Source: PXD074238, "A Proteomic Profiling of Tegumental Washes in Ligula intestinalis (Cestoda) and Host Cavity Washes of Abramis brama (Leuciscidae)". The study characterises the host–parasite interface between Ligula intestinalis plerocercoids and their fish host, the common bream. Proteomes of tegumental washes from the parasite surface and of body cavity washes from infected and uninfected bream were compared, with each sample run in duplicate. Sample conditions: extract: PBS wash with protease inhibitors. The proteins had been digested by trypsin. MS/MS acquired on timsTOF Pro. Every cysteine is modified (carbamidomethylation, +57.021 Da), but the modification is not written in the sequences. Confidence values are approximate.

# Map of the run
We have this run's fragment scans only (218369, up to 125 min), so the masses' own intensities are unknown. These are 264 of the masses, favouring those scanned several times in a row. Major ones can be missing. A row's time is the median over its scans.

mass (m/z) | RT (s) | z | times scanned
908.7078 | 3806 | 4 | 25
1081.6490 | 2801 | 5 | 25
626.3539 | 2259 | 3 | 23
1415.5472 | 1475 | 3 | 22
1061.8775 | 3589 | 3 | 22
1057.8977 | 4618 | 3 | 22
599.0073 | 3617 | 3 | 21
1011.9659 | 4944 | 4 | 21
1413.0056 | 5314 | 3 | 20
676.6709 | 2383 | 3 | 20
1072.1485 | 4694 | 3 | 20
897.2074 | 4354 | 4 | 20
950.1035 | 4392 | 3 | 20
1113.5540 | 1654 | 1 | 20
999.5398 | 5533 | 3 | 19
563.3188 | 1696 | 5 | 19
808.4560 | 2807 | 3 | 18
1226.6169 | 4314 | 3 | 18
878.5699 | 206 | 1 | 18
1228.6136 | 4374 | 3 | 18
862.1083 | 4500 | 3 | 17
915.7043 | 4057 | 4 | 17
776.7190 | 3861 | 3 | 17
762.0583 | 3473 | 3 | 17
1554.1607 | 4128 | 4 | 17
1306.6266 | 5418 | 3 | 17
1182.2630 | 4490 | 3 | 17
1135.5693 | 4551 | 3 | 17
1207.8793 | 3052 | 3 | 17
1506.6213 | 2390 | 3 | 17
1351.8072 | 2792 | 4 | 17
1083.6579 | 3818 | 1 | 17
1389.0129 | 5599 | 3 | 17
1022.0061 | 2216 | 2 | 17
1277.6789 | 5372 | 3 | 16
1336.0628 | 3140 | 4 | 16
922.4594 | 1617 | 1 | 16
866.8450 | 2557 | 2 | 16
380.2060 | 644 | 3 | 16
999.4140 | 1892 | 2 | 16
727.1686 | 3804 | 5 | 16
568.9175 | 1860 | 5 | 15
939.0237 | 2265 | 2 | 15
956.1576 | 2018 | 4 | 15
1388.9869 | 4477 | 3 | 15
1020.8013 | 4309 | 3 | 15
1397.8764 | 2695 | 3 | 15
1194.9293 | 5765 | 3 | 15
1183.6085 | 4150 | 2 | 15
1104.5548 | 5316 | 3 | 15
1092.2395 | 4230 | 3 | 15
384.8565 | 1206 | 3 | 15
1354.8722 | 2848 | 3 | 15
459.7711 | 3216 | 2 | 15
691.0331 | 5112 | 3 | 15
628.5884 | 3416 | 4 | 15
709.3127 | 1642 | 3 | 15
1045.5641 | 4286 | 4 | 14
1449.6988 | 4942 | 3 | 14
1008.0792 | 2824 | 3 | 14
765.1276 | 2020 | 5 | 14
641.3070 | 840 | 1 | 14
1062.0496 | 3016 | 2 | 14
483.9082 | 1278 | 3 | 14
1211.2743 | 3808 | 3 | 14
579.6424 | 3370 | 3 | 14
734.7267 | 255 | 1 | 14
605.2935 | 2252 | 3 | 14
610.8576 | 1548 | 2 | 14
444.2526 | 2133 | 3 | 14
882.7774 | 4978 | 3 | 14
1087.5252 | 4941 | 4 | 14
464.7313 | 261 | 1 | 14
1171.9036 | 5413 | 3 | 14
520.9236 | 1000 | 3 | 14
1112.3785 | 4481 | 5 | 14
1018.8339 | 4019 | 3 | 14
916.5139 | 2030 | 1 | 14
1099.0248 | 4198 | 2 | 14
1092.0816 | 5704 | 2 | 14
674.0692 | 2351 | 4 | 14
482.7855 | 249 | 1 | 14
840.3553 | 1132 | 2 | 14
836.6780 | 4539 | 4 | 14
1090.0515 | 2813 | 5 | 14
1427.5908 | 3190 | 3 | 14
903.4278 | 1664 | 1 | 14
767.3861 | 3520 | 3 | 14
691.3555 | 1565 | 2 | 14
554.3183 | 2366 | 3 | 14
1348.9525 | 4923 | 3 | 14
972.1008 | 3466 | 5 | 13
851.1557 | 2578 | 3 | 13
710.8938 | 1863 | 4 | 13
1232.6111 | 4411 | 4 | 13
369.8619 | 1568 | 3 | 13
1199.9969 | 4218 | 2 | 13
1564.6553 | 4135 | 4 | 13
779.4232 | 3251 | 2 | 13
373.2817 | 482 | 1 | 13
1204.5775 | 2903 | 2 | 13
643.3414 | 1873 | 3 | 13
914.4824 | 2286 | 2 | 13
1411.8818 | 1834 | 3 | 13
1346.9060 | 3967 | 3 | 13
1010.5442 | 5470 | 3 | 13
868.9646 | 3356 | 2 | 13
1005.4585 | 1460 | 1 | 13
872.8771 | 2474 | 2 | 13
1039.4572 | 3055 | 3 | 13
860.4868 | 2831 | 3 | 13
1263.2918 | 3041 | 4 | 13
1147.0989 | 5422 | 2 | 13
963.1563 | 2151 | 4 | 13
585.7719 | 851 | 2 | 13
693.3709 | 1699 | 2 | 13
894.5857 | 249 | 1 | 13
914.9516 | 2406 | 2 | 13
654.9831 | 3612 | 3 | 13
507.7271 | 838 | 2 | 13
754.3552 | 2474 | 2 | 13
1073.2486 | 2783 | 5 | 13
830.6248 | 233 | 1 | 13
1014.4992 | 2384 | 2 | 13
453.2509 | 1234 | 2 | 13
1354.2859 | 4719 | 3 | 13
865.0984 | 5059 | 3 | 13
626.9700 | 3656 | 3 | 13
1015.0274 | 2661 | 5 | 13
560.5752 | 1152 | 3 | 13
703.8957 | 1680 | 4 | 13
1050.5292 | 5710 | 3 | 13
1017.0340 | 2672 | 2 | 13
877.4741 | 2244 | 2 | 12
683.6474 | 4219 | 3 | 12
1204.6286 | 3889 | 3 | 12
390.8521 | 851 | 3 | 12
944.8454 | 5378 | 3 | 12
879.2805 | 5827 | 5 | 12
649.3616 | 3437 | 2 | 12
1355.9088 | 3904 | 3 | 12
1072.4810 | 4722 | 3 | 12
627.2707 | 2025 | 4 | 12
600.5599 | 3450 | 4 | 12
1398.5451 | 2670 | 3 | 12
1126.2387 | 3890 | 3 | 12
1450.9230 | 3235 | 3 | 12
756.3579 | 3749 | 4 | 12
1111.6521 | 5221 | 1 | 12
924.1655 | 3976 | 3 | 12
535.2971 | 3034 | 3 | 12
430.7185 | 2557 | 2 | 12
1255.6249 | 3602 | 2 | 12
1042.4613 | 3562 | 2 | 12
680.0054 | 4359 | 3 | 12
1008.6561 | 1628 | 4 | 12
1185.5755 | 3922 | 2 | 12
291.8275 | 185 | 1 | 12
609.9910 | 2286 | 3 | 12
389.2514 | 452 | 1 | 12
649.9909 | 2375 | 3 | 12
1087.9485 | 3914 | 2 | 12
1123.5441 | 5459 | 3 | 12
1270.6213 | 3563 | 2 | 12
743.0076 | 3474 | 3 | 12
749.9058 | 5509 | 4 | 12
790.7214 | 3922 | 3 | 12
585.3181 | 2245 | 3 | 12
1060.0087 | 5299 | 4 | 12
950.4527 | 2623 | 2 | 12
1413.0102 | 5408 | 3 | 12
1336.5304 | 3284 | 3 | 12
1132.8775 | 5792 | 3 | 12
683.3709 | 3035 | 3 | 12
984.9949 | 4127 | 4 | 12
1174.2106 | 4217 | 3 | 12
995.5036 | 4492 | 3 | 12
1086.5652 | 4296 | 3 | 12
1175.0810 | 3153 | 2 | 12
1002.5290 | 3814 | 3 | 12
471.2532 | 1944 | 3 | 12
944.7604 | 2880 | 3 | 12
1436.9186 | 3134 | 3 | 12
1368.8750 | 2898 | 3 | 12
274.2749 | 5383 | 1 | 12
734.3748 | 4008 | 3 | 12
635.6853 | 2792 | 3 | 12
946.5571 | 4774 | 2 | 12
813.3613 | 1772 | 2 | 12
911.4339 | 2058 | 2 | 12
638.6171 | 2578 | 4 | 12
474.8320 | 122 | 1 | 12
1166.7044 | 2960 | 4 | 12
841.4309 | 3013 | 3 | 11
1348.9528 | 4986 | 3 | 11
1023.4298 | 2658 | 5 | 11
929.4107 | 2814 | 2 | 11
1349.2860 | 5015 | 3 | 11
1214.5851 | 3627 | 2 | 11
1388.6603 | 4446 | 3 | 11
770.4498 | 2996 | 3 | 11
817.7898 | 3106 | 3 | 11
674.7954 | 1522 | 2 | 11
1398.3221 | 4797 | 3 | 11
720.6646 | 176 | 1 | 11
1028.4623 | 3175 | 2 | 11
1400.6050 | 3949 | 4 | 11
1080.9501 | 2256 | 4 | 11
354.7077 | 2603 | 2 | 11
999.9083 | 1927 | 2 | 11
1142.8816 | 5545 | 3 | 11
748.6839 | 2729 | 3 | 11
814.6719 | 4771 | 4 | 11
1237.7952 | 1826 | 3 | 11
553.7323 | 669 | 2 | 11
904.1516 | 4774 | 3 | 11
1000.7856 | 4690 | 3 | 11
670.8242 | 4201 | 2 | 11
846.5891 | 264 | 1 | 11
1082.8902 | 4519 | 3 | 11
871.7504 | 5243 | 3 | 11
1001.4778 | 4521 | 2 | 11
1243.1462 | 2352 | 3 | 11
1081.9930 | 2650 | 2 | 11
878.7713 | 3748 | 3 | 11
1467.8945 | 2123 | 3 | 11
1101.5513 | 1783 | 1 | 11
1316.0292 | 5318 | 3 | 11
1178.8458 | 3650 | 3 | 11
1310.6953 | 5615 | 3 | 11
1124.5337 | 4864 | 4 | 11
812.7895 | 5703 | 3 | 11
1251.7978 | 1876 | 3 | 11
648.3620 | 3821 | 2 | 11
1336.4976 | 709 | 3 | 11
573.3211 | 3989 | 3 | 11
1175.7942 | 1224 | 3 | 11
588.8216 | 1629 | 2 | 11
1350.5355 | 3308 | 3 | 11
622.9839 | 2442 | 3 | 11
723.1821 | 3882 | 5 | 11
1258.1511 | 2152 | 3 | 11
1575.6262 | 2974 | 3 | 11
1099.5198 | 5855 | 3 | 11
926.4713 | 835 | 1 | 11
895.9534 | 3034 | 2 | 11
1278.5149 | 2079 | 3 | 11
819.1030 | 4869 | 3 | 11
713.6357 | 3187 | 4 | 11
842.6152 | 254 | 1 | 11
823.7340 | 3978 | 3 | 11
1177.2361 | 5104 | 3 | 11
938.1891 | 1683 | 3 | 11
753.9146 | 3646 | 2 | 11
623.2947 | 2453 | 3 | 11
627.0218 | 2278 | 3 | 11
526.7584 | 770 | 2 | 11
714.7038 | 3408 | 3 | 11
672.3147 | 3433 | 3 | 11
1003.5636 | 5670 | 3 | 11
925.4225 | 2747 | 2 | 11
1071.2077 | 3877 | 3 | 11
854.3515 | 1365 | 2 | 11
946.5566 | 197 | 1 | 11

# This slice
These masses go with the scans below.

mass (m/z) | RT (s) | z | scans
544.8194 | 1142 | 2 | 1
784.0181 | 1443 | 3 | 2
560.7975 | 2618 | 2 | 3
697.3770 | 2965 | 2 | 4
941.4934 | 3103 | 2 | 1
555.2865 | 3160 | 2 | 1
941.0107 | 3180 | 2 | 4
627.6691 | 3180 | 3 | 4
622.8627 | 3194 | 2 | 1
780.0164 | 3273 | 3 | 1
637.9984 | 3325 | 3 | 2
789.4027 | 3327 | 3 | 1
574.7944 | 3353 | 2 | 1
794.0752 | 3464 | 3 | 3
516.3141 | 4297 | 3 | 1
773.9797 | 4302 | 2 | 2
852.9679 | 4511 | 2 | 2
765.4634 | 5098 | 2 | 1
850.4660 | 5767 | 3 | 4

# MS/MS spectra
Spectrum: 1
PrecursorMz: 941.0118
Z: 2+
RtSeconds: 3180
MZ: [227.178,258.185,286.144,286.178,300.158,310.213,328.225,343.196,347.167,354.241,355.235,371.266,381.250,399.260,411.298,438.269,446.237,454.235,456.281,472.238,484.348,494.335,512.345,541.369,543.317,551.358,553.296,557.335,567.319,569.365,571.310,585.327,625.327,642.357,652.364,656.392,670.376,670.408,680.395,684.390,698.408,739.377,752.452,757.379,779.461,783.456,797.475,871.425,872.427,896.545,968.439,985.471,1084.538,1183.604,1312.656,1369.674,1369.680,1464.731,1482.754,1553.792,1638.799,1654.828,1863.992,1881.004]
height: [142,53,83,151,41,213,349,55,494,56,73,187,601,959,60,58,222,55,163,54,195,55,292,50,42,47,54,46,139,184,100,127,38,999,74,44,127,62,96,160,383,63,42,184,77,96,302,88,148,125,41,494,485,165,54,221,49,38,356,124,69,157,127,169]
Explained peaks:
y3 347.17
y4 446.24
y6 642.36
y7 757.38
y8 871.43
y9 985.47
y10 1084.54
y11 1183.60
y12 1312.66
y13 1369.67
y14 1482.75
y15 1553.79
y16 1654.83
b2 227.18
b3 328.23
b4 399.26
b5 512.35
b6 569.37
b7 698.41
b8 797.48
b9 896.55
y6-17 625.33
y7-18 739.38
y9-17 968.44
y14-18 1464.73
b3-18 310.21
b4-18 381.25
b5-18 494.34
b6-18 551.36
b7-18 680.40
b8-18 779.46
a4 371.27
a5 484.35
a6 541.37
parent 1881.00
internal-ITA 286.18
internal-TAIG 343.20
Top candidate: LITAIGEVVNNDPVVGDR
Conf.: 0.99

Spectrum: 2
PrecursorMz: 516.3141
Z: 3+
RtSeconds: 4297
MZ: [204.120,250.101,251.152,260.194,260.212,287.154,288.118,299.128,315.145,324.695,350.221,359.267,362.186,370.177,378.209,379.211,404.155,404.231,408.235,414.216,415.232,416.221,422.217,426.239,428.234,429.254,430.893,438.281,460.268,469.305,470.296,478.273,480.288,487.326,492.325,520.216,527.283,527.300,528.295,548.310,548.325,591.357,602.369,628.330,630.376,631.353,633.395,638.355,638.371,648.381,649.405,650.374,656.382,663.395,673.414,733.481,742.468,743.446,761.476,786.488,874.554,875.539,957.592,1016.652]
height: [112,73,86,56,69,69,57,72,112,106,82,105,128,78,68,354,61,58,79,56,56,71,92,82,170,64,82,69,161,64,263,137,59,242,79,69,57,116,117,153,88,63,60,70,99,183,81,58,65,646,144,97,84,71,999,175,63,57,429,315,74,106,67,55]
Explained peaks:
y2 260.19
y3 359.27
y4 487.33
y5 673.41
y6 786.49
b3 379.21
b4 478.27
b5 591.36
b6 648.38
b6^2+ 324.70
b7 761.48
b8 874.55
y4-17 470.30
y5-17 656.38
b3-17 362.19
b4-18 460.27
b6-18 630.38
b6-17 631.35
b7-18 743.45
internal-HL 251.15
internal-WQ 315.15
internal-HLV 350.22
internal-WQV 414.22
internal-LWQV 527.30
Top candidate: QHLVLGLLWQVIK
Conf.: 0.99

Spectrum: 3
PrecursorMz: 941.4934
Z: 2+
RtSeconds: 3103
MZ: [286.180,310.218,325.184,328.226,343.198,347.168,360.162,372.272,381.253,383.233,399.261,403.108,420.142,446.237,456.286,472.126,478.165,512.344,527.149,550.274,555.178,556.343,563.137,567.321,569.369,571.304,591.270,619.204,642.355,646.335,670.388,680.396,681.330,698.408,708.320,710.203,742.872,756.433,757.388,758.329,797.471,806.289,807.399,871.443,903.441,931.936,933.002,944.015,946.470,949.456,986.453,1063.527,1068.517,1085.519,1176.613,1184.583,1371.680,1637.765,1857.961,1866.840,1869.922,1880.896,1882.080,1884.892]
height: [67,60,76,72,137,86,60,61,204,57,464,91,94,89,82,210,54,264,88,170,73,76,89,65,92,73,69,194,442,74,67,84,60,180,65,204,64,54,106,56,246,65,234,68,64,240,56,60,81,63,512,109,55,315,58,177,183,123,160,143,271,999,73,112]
Compared with scan 1, this peptide measures about 0.96 Da heavier. Recurring here: scan 1's b5, b6, b7, b8, y3, y4, y6 and y7. Moved by the same mass: scan 1's y9 to 986.45, y10 to 1085.52, y11 to 1184.58.
Explained peaks:
y3 347.17
y4 446.24
y6 642.36
y7 757.39
y9 986.45
y10 1085.52
y11 1184.58
b3 328.23
b4 399.26
b5 512.34
b6 569.37
b7 698.41
b8 797.47
b3-18 310.22
b4-18 381.25
b7-18 680.40
parent-17^2+ 933.00
internal-TAIG 343.20
Top candidate: LITAIGEVVNN(+0.98)DPVVGDR
Conf.: 0.65
Could also be: LITAIGEVVN(+0.98)NDPVVGDR - 0.35

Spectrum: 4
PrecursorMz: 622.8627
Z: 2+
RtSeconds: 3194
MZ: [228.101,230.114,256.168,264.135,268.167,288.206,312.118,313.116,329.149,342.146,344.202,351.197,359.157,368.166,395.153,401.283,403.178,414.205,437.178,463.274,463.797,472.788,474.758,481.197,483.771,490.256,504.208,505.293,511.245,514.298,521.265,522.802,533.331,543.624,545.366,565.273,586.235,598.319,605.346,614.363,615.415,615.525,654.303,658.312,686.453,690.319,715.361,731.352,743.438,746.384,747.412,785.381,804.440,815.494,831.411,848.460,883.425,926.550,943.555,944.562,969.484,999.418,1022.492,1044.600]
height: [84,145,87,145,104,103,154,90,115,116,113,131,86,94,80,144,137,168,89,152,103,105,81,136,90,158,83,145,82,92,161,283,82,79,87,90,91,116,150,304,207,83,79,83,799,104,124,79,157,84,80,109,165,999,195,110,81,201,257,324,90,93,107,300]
Explained peaks:
y3 401.28
y5 615.42
y6 686.45
y7 815.49
y8 943.56
y9 1044.60
y9^2+ 522.80
b7 731.35
y8-18^2+ 463.27
internal-TQE 359.16
Top candidate: SLTQEATLLLR
Conf.: 0.99

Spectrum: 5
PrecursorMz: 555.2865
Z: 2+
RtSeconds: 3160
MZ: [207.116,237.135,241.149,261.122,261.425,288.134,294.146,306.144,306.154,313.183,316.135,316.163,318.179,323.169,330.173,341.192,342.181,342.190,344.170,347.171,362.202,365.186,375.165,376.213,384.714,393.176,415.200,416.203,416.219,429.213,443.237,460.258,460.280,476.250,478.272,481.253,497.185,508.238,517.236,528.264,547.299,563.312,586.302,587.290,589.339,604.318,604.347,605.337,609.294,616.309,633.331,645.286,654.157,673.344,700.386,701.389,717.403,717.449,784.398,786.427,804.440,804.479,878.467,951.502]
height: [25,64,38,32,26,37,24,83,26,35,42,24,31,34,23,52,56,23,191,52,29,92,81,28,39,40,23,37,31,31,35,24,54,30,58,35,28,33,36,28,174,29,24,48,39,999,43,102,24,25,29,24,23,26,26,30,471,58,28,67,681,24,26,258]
Explained peaks:
y4 547.30
y5 604.32
y6 717.40
y7 804.44
y8 951.50
y8^2+ 476.25
b3 306.14
b4 393.18
y2-17 344.17
y3-17 443.24
y5-18 586.30
y5-17 587.29
y7-18 786.43
b3-18 288.13
b4-18 375.17
Top candidate: SAFSLGSVWR
Conf.: 0.99

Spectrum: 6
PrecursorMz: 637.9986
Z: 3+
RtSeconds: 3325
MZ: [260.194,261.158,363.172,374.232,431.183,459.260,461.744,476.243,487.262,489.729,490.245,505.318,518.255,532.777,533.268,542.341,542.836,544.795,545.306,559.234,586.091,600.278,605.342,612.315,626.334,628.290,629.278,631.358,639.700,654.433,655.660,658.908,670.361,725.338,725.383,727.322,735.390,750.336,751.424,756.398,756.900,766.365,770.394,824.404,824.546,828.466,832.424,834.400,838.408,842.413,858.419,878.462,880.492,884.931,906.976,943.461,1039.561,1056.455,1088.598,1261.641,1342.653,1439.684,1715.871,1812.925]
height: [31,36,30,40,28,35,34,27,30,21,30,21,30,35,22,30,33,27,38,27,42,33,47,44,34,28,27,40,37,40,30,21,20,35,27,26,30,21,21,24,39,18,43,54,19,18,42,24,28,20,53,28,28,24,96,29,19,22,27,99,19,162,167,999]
Explained peaks:
y2 261.16
y7 878.46
y9 1088.60
y13^2+ 756.40
y15 1715.87
y16 1812.93
y16^2+ 906.98
b8 824.40
y13^2+ M+1 756.90
Top candidate: VPGFGQTHPIEFLDLNK
Conf.: 0.80

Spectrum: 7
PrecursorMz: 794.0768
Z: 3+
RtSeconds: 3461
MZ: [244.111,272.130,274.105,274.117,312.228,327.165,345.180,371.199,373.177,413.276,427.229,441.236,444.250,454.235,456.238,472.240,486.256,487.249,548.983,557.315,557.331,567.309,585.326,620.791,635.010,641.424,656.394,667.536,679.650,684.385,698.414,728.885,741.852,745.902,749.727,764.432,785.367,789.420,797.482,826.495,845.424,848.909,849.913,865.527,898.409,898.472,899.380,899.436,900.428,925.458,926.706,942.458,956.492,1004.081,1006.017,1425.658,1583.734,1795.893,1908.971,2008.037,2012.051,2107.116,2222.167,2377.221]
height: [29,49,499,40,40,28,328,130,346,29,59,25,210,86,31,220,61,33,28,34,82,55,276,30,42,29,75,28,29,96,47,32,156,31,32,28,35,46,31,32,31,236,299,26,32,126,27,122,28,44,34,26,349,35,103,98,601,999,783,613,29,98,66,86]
Explained peaks: nothing assigned
Top candidate: no peptide assigned

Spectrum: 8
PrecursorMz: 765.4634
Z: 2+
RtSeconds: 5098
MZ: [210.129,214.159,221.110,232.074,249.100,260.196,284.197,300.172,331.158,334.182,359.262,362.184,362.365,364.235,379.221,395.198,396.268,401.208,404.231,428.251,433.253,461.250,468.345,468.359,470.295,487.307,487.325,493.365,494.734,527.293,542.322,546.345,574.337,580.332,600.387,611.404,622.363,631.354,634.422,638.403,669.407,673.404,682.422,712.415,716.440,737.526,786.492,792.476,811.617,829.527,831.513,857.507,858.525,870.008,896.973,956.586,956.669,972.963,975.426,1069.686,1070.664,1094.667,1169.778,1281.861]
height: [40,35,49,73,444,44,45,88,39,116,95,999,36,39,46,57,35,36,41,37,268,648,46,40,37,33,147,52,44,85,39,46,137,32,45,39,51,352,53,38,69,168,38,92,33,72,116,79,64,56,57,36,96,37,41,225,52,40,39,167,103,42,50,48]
Relative to scan 2, the neutral mass is about 17.01 Da lighter. Shared peaks include that scan's y2, y3, y4, y5 and y6. Moved by the same mass: that scan's b5 to 574.34.
Explained peaks:
y2 260.20
y3 359.26
y4 487.33
y5 673.40
y6 786.49
y8 956.59
y9 1069.69
b2 249.10
b3 362.18
b4 461.25
b5 574.34
b6 631.35
y4-17 470.30
b2-17 232.07
a3 334.18
a4 433.25
a5 546.35
internal-LGL 284.20
internal-LW 300.17
Top candidate: (-17.03)-QHLVLGLLWQVIK
Conf.: 0.99

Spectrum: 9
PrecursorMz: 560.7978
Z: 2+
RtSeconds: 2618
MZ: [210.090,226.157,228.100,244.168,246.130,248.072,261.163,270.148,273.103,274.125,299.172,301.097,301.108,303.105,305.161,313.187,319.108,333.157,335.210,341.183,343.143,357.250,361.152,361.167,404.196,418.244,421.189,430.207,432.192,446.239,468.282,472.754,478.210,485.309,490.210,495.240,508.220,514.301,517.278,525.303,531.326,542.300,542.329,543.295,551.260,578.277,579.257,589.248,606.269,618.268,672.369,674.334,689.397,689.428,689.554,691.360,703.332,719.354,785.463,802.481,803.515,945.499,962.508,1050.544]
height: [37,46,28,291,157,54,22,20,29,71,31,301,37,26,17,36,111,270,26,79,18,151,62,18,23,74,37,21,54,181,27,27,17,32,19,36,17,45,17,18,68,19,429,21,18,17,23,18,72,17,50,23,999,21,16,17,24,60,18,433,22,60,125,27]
Explained peaks:
y2 244.17
y3 357.25
y4 485.31
y5 542.33
y6 689.40
y7 802.48
y8 962.51
b3 319.11
b4 432.19
b5 579.26
y2-18 226.16
y4-17 468.28
y5-17 525.30
y6-17 672.37
y7-17 785.46
b3-18 301.10
b6-18 618.27
a4 404.20
internal-SC 248.07
internal-GQI 299.17
internal-FGQ 333.16
internal-SCL-18 343.14
internal-SCL 361.15
internal-CLF 421.19
internal-LFGQ 446.24
internal-CLFG 478.21
internal-SCLF 508.22
Top candidate: ASCLFGQIPK
Conf.: 0.99

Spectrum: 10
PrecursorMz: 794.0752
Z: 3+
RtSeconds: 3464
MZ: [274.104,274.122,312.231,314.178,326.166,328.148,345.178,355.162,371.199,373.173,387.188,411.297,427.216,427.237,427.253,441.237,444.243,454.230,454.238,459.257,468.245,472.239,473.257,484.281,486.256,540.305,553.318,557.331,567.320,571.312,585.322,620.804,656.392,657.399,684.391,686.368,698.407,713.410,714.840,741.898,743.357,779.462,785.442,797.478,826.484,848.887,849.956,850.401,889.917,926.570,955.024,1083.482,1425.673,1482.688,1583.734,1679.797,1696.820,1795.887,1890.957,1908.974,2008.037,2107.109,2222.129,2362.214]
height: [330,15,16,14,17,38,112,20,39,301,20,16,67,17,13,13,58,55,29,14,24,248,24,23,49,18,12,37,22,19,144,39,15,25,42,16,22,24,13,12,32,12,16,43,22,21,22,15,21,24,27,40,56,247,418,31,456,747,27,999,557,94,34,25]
Explained peaks: nothing assigned
Top candidate: no peptide assigned

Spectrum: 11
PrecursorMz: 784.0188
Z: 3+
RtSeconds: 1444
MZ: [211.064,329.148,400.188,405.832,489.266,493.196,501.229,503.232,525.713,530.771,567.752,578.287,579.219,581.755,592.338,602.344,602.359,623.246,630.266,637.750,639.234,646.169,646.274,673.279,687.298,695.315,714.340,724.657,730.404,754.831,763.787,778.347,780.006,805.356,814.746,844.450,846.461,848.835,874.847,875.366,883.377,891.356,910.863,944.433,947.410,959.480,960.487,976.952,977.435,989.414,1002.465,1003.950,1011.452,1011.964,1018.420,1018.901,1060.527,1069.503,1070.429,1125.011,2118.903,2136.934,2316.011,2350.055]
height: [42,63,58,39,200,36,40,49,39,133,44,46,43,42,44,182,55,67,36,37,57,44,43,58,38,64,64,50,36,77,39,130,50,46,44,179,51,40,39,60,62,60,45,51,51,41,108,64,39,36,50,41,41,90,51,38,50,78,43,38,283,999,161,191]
Explained peaks:
y8 844.45
y9 959.48
y10 1060.53
y10^2+ 530.77
y16^2+ 883.38
y17^2+ 947.41
y19^2+ 1011.45
y20 2136.93
b3 329.15
b4 400.19
b7 714.34
b9 944.43
b10^2+ 501.23
y16-17^2+ 874.85
y19-18^2+ 1002.47
y20-18 2118.90
b13-18^2+ 687.30
parent-17^3+ 778.35
parent 2350.06
Top candidate: NVDAGKEETGCETDTQ(-17.03)IDGVTK
Conf.: 0.65

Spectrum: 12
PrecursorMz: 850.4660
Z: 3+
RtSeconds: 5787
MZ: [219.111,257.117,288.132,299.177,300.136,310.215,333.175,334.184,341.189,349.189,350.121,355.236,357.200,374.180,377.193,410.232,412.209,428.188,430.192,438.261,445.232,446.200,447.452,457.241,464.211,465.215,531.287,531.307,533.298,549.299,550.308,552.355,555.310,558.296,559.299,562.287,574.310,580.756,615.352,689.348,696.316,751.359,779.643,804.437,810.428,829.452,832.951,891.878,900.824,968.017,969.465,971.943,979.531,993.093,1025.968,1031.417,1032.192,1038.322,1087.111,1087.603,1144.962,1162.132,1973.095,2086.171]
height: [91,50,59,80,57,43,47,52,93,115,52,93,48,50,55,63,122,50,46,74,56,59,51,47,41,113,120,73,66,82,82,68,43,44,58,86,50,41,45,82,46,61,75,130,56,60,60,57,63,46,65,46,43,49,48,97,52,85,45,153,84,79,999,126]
Explained peaks:
y3 333.18
y5 574.31
y6 689.35
y17 1973.10
y18 2086.17
y19^2+ 1087.11
b5 464.21
b5-18 446.20
b18-18^2+ 979.53
Top candidate: TGAFSIPVIQIVYETIKDLQEGK
Conf.: 0.90

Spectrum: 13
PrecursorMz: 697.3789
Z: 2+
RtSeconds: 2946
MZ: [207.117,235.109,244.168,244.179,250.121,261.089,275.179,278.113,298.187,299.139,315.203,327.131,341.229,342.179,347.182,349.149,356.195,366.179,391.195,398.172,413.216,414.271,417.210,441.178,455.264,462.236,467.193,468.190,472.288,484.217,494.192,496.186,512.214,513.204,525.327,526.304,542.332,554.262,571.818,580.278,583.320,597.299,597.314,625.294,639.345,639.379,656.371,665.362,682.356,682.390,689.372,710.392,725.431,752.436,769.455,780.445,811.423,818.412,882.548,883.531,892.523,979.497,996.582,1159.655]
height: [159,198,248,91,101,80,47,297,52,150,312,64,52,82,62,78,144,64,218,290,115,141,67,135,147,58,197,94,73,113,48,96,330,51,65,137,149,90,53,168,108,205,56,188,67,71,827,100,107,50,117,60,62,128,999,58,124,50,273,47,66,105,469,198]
Explained peaks:
y2 244.17
y3 315.20
y4 414.27
y5 542.33
y6 656.37
y7 769.46
y8 882.55
y9 996.58
y10 1159.66
b2 235.11
b3 398.17
b4 512.21
b5 625.29
y6-17 639.35
y7-17 752.44
y10-17^2+ 571.82
a4 484.22
a5 597.30
internal-YN-28 250.12
internal-YN 278.11
internal-YY-28 299.14
internal-YY 327.13
internal-NQV 342.18
internal-LNQ 356.20
internal-YNI 391.20
internal-NQVA 413.22
internal-YYN 441.18
internal-NILN 455.26
internal-YYNI 554.26
Top candidate: AYYNILNQVAPK
Conf.: 0.99

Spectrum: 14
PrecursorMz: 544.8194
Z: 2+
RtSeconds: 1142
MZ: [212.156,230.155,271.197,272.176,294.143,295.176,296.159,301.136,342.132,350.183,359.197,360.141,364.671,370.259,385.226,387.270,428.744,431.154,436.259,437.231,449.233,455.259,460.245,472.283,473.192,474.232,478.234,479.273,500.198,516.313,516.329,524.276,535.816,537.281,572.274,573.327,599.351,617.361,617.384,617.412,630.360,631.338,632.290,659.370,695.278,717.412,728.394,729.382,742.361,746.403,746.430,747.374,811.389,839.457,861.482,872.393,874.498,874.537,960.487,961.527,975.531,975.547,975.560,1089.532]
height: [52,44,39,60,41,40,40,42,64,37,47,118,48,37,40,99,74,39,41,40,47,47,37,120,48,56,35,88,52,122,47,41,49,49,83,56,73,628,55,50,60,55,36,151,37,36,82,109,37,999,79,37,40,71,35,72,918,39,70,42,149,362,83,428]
Explained peaks:
y3 387.27
y4 516.31
y5 617.36
y6 746.40
y7 874.50
y8 975.55
b5 573.33
y5-18 599.35
y6-18 728.39
y6-17 729.38
y7-18^2+ 428.74
y8-18^2+ 479.27
parent-18^2+ 535.82
internal-ETE-18 342.13
internal-ETE 360.14
Top candidate: ITKETEVLR
Conf.: 0.98

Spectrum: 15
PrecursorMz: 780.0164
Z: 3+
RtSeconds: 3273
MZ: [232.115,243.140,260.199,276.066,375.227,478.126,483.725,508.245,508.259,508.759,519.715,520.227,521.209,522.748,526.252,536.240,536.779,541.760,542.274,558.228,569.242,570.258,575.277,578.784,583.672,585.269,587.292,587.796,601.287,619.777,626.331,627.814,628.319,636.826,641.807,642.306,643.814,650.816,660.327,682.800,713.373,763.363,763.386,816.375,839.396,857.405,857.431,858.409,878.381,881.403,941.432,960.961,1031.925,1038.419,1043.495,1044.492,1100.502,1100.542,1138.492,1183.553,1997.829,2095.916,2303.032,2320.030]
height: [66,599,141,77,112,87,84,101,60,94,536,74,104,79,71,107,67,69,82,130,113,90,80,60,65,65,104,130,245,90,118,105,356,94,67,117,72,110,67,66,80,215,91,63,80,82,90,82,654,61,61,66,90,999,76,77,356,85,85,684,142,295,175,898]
Explained peaks:
y2 260.20
y3 375.23
y6 763.36
y7 878.38
y8 1038.42
y8^2+ 519.72
y9^2+ 569.24
y10^2+ 619.78
y18 2095.92
b5 626.33
b6 713.37
b8 857.41
b9 1043.50
b10 1100.50
b11^2+ 601.29
b12^2+ 650.82
b8-18 839.40
b10-18^2+ 541.76
b11-18 1183.55
b12-18^2+ 641.81
internal-CD 276.07
internal-CDDS 478.13
b8 M+1 858.41
b9 M+1 1044.49
Top candidate: LEVFHSGSWGTVCDDSWDIK
Conf.: 0.99

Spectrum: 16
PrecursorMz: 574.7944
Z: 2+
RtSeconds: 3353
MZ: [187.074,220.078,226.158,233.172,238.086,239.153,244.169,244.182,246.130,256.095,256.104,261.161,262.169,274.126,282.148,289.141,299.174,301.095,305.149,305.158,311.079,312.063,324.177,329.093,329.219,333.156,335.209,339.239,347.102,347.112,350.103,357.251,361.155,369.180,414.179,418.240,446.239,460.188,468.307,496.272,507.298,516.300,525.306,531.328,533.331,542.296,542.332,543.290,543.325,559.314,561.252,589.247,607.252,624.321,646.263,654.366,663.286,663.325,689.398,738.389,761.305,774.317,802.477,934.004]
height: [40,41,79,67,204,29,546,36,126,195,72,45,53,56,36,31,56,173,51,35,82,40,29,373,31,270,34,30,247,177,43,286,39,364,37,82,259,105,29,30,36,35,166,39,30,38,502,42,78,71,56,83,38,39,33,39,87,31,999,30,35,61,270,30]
Compared with scan 9, the neutral mass is about 27.99 Da heavier. Recurring here: scan 9's y2, y3, y5, y6 and y7. Shifted by that mass: scan 9's b3 to 347.10, b4 to 460.19, b5 to 607.25.
Explained peaks:
y2 244.17
y3 357.25
y5 542.33
y6 689.40
y7 802.48
b2 187.07
b3 347.10
b4 460.19
b5 607.25
y3-18 339.24
y5-17 525.31
b3-18 329.09
b5-18 589.25
b6-18 646.26
b7-18 774.32
internal-LF 261.16
internal-GQI 299.17
internal-FGQ 333.16
internal-SCL 361.16
internal-LFGQ 446.24
Top candidate: (+27.99)-ASCLFGQIPK
Conf.: 0.85
Could also be: AS(+27.99)CLFGQIPK - 0.05

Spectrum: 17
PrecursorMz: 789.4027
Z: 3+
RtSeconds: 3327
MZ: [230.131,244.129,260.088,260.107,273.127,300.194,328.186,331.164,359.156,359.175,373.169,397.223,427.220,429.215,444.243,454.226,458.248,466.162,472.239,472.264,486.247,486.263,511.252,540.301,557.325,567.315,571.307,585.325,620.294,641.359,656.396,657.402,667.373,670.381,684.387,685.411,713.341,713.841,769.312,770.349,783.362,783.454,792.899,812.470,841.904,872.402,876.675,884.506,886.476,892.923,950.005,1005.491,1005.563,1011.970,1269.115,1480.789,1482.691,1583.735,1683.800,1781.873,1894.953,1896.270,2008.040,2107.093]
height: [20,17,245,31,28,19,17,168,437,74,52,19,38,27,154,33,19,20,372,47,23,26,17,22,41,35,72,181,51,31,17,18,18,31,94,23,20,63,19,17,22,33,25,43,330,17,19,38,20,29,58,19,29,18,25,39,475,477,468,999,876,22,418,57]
Explained peaks:
y11^2+ 620.29
y12^2+ 713.34
y13 1482.69
y14 1583.74
y15^2+ 841.90
y16 1781.87
y17 1894.95
y18 2008.04
y19 2107.09
b3 260.09
b4 359.16
b5 472.24
b6 585.33
b7 684.39
b8 783.45
b9 884.51
y14-18^2+ 783.36
b5-18 454.23
b6-18 567.32
a5 444.24
a6 557.33
a7 656.40
internal-DVI 328.19
Top candidate: SGDVIIVVTGWRPGSGYTNTMR
Conf.: 0.90

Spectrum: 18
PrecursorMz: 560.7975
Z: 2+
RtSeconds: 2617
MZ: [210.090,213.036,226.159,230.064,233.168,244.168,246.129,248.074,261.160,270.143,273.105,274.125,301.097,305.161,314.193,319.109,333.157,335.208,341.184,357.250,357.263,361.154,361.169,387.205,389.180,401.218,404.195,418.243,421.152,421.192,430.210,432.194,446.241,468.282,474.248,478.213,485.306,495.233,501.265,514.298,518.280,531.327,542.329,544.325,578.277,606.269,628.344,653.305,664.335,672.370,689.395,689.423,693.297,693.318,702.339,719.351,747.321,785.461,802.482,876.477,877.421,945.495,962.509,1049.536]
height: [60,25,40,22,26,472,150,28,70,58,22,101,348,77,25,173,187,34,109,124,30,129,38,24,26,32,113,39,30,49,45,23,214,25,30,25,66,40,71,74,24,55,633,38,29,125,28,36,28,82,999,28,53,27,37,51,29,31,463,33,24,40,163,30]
Same precursor as scan 9 and at about the same time. Shared peaks include scan 9's b4, y2, y3, y4, y5, y6, y7 and y8.
Explained peaks:
y2 244.17
y3 357.25
y4 485.31
y5 542.33
y6 689.40
y7 802.48
y8 962.51
y9 1049.54
b3 319.11
b4 432.19
b8 877.42
y4-17 468.28
y6-17 672.37
y7-17 785.46
y8-17 945.50
b3-18 301.10
b7-17 747.32
a4 404.20
internal-LF 261.16
internal-FGQ 333.16
internal-SCL 361.15
internal-CLF 421.19
internal-LFGQ 446.24
internal-CLFG 478.21
Top candidate: ASCLFGQIPK
Conf.: 0.99

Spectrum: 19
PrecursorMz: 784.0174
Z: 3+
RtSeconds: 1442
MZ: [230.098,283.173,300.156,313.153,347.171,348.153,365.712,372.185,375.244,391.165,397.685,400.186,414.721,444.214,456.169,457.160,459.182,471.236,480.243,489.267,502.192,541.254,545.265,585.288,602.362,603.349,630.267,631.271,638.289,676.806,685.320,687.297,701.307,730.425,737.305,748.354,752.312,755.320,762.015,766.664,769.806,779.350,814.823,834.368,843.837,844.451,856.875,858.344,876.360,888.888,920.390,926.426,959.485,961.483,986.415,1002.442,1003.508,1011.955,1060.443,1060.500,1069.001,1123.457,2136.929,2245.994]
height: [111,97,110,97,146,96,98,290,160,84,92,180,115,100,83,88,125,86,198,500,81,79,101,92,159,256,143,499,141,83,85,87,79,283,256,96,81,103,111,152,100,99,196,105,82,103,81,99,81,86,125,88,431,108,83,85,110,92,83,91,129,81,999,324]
Explained peaks: nothing assigned
Top candidate: no reliable match

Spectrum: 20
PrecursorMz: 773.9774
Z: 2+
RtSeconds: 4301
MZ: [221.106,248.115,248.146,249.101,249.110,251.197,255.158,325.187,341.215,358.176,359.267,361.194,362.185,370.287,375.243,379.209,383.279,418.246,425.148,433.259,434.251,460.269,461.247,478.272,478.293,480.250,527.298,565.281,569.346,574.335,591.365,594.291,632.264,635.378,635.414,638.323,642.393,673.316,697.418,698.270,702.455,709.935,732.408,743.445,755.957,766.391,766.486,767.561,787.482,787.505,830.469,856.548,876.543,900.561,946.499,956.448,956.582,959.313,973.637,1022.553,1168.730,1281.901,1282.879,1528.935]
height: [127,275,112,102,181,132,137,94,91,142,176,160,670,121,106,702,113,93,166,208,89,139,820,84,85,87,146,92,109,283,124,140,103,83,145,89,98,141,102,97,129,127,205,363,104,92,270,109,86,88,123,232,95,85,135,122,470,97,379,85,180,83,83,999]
The same neutral mass as scan 2, at another charge and at about the same time. Shared peaks include scan 2's b3, b4, b5 and y3.
Explained peaks:
y3 359.27
y8 956.58
y10 1168.73
y12^2+ 709.94
b3 379.21
b4 478.27
b5 591.37
b2-18 248.12
b2-17 249.10
b3-18 361.19
b3-17 362.19
b4-18 460.27
b4-17 461.25
b5-17 574.34
b7-18 743.45
b8-18 856.55
b11-18^2+ 635.38
internal-QVI 341.22
Top candidate: QHLVLGLLWQVIK
Conf.: 0.90

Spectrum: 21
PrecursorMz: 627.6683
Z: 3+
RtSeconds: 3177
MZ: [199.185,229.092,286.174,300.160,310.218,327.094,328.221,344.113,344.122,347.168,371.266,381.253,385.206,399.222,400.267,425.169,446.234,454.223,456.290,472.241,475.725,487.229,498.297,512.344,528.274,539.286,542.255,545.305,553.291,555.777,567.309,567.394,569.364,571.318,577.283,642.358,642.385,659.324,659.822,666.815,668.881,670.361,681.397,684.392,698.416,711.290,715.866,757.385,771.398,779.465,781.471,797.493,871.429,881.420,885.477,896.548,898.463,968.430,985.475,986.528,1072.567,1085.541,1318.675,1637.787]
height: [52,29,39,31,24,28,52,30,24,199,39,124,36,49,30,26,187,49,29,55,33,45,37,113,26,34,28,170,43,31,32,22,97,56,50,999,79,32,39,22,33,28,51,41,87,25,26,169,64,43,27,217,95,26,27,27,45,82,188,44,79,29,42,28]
Same neutral mass as scan 1, at another charge and at about the same time. Shared peaks include that scan's b7, b9, y3, y4, y6, y7, y8 and y9.
Explained peaks:
y3 347.17
y4 446.23
y5 545.31
y6 642.36
y7 757.39
y8 871.43
y9 985.48
b3 328.22
b5 512.34
b6 569.36
b7 698.42
b9 896.55
y5-17 528.27
b3-18 310.22
b4-18 381.25
b8-18 779.47
internal-NN 229.09
internal-ITA 286.17
internal-NND 344.12
internal-GEVV 385.21
internal-IGEV 399.22
Top candidate: LITAIGEVVNNDPVVGDR
Conf.: 0.99

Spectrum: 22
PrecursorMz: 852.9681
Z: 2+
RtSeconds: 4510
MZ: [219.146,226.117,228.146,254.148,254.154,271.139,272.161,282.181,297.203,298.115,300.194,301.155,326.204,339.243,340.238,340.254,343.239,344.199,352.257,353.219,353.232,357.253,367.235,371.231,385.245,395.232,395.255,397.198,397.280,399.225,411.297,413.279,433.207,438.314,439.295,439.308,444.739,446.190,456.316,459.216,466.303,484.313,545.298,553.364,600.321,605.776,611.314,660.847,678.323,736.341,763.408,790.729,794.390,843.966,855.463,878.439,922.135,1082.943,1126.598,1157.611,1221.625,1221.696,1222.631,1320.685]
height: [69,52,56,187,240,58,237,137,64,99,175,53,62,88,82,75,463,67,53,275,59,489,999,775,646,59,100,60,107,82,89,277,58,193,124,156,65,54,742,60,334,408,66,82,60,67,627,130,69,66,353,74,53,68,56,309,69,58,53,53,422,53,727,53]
Explained peaks:
y4 545.30
y6 763.41
y7 878.44
y10 1221.63
y10^2+ 611.31
y11 1320.69
y11^2+ 660.85
b3 272.16
b4 385.25
b5 484.31
b3-18 254.15
b4-18 367.24
b5-18 466.30
a5 456.32
parent-18^2+ 843.97
internal-SLV-18 282.18
internal-SLV 300.19
internal-VPF 344.20
internal-ASLV 371.23
internal-FVDA 433.21
Top candidate: LASLVPFVDAFQLER
Conf.: 0.90

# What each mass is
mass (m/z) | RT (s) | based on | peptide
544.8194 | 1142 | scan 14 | ITKETEVLR
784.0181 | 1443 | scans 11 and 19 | NVDAGKEETGCETDTQ(-17.03)IDGVTK (uncertain)
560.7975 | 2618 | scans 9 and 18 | ASCLFGQIPK
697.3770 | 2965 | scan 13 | AYYNILNQVAPK
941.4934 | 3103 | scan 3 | LITAIGEVVNN(+0.98)DPVVGDR (site uncertain)
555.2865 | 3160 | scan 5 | SAFSLGSVWR
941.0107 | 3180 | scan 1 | LITAIGEVVNNDPVVGDR
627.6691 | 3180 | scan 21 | LITAIGEVVNNDPVVGDR
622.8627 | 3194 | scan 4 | SLTQEATLLLR
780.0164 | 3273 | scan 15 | LEVFHSGSWGTVCDDSWDIK
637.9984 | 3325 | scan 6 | VPGFGQTHPIEFLDLNK (uncertain)
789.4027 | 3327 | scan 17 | SGDVIIVVTGWRPGSGYTNTMR
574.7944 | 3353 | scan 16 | (+27.99)-ASCLFGQIPK (site uncertain)
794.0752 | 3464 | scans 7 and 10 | not assigned
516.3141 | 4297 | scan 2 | QHLVLGLLWQVIK
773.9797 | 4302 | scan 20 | QHLVLGLLWQVIK
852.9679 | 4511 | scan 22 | LASLVPFVDAFQLER
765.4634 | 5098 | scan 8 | (-17.03)-QHLVLGLLWQVIK
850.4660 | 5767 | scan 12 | TGAFSIPVIQIVYETIKDLQEGK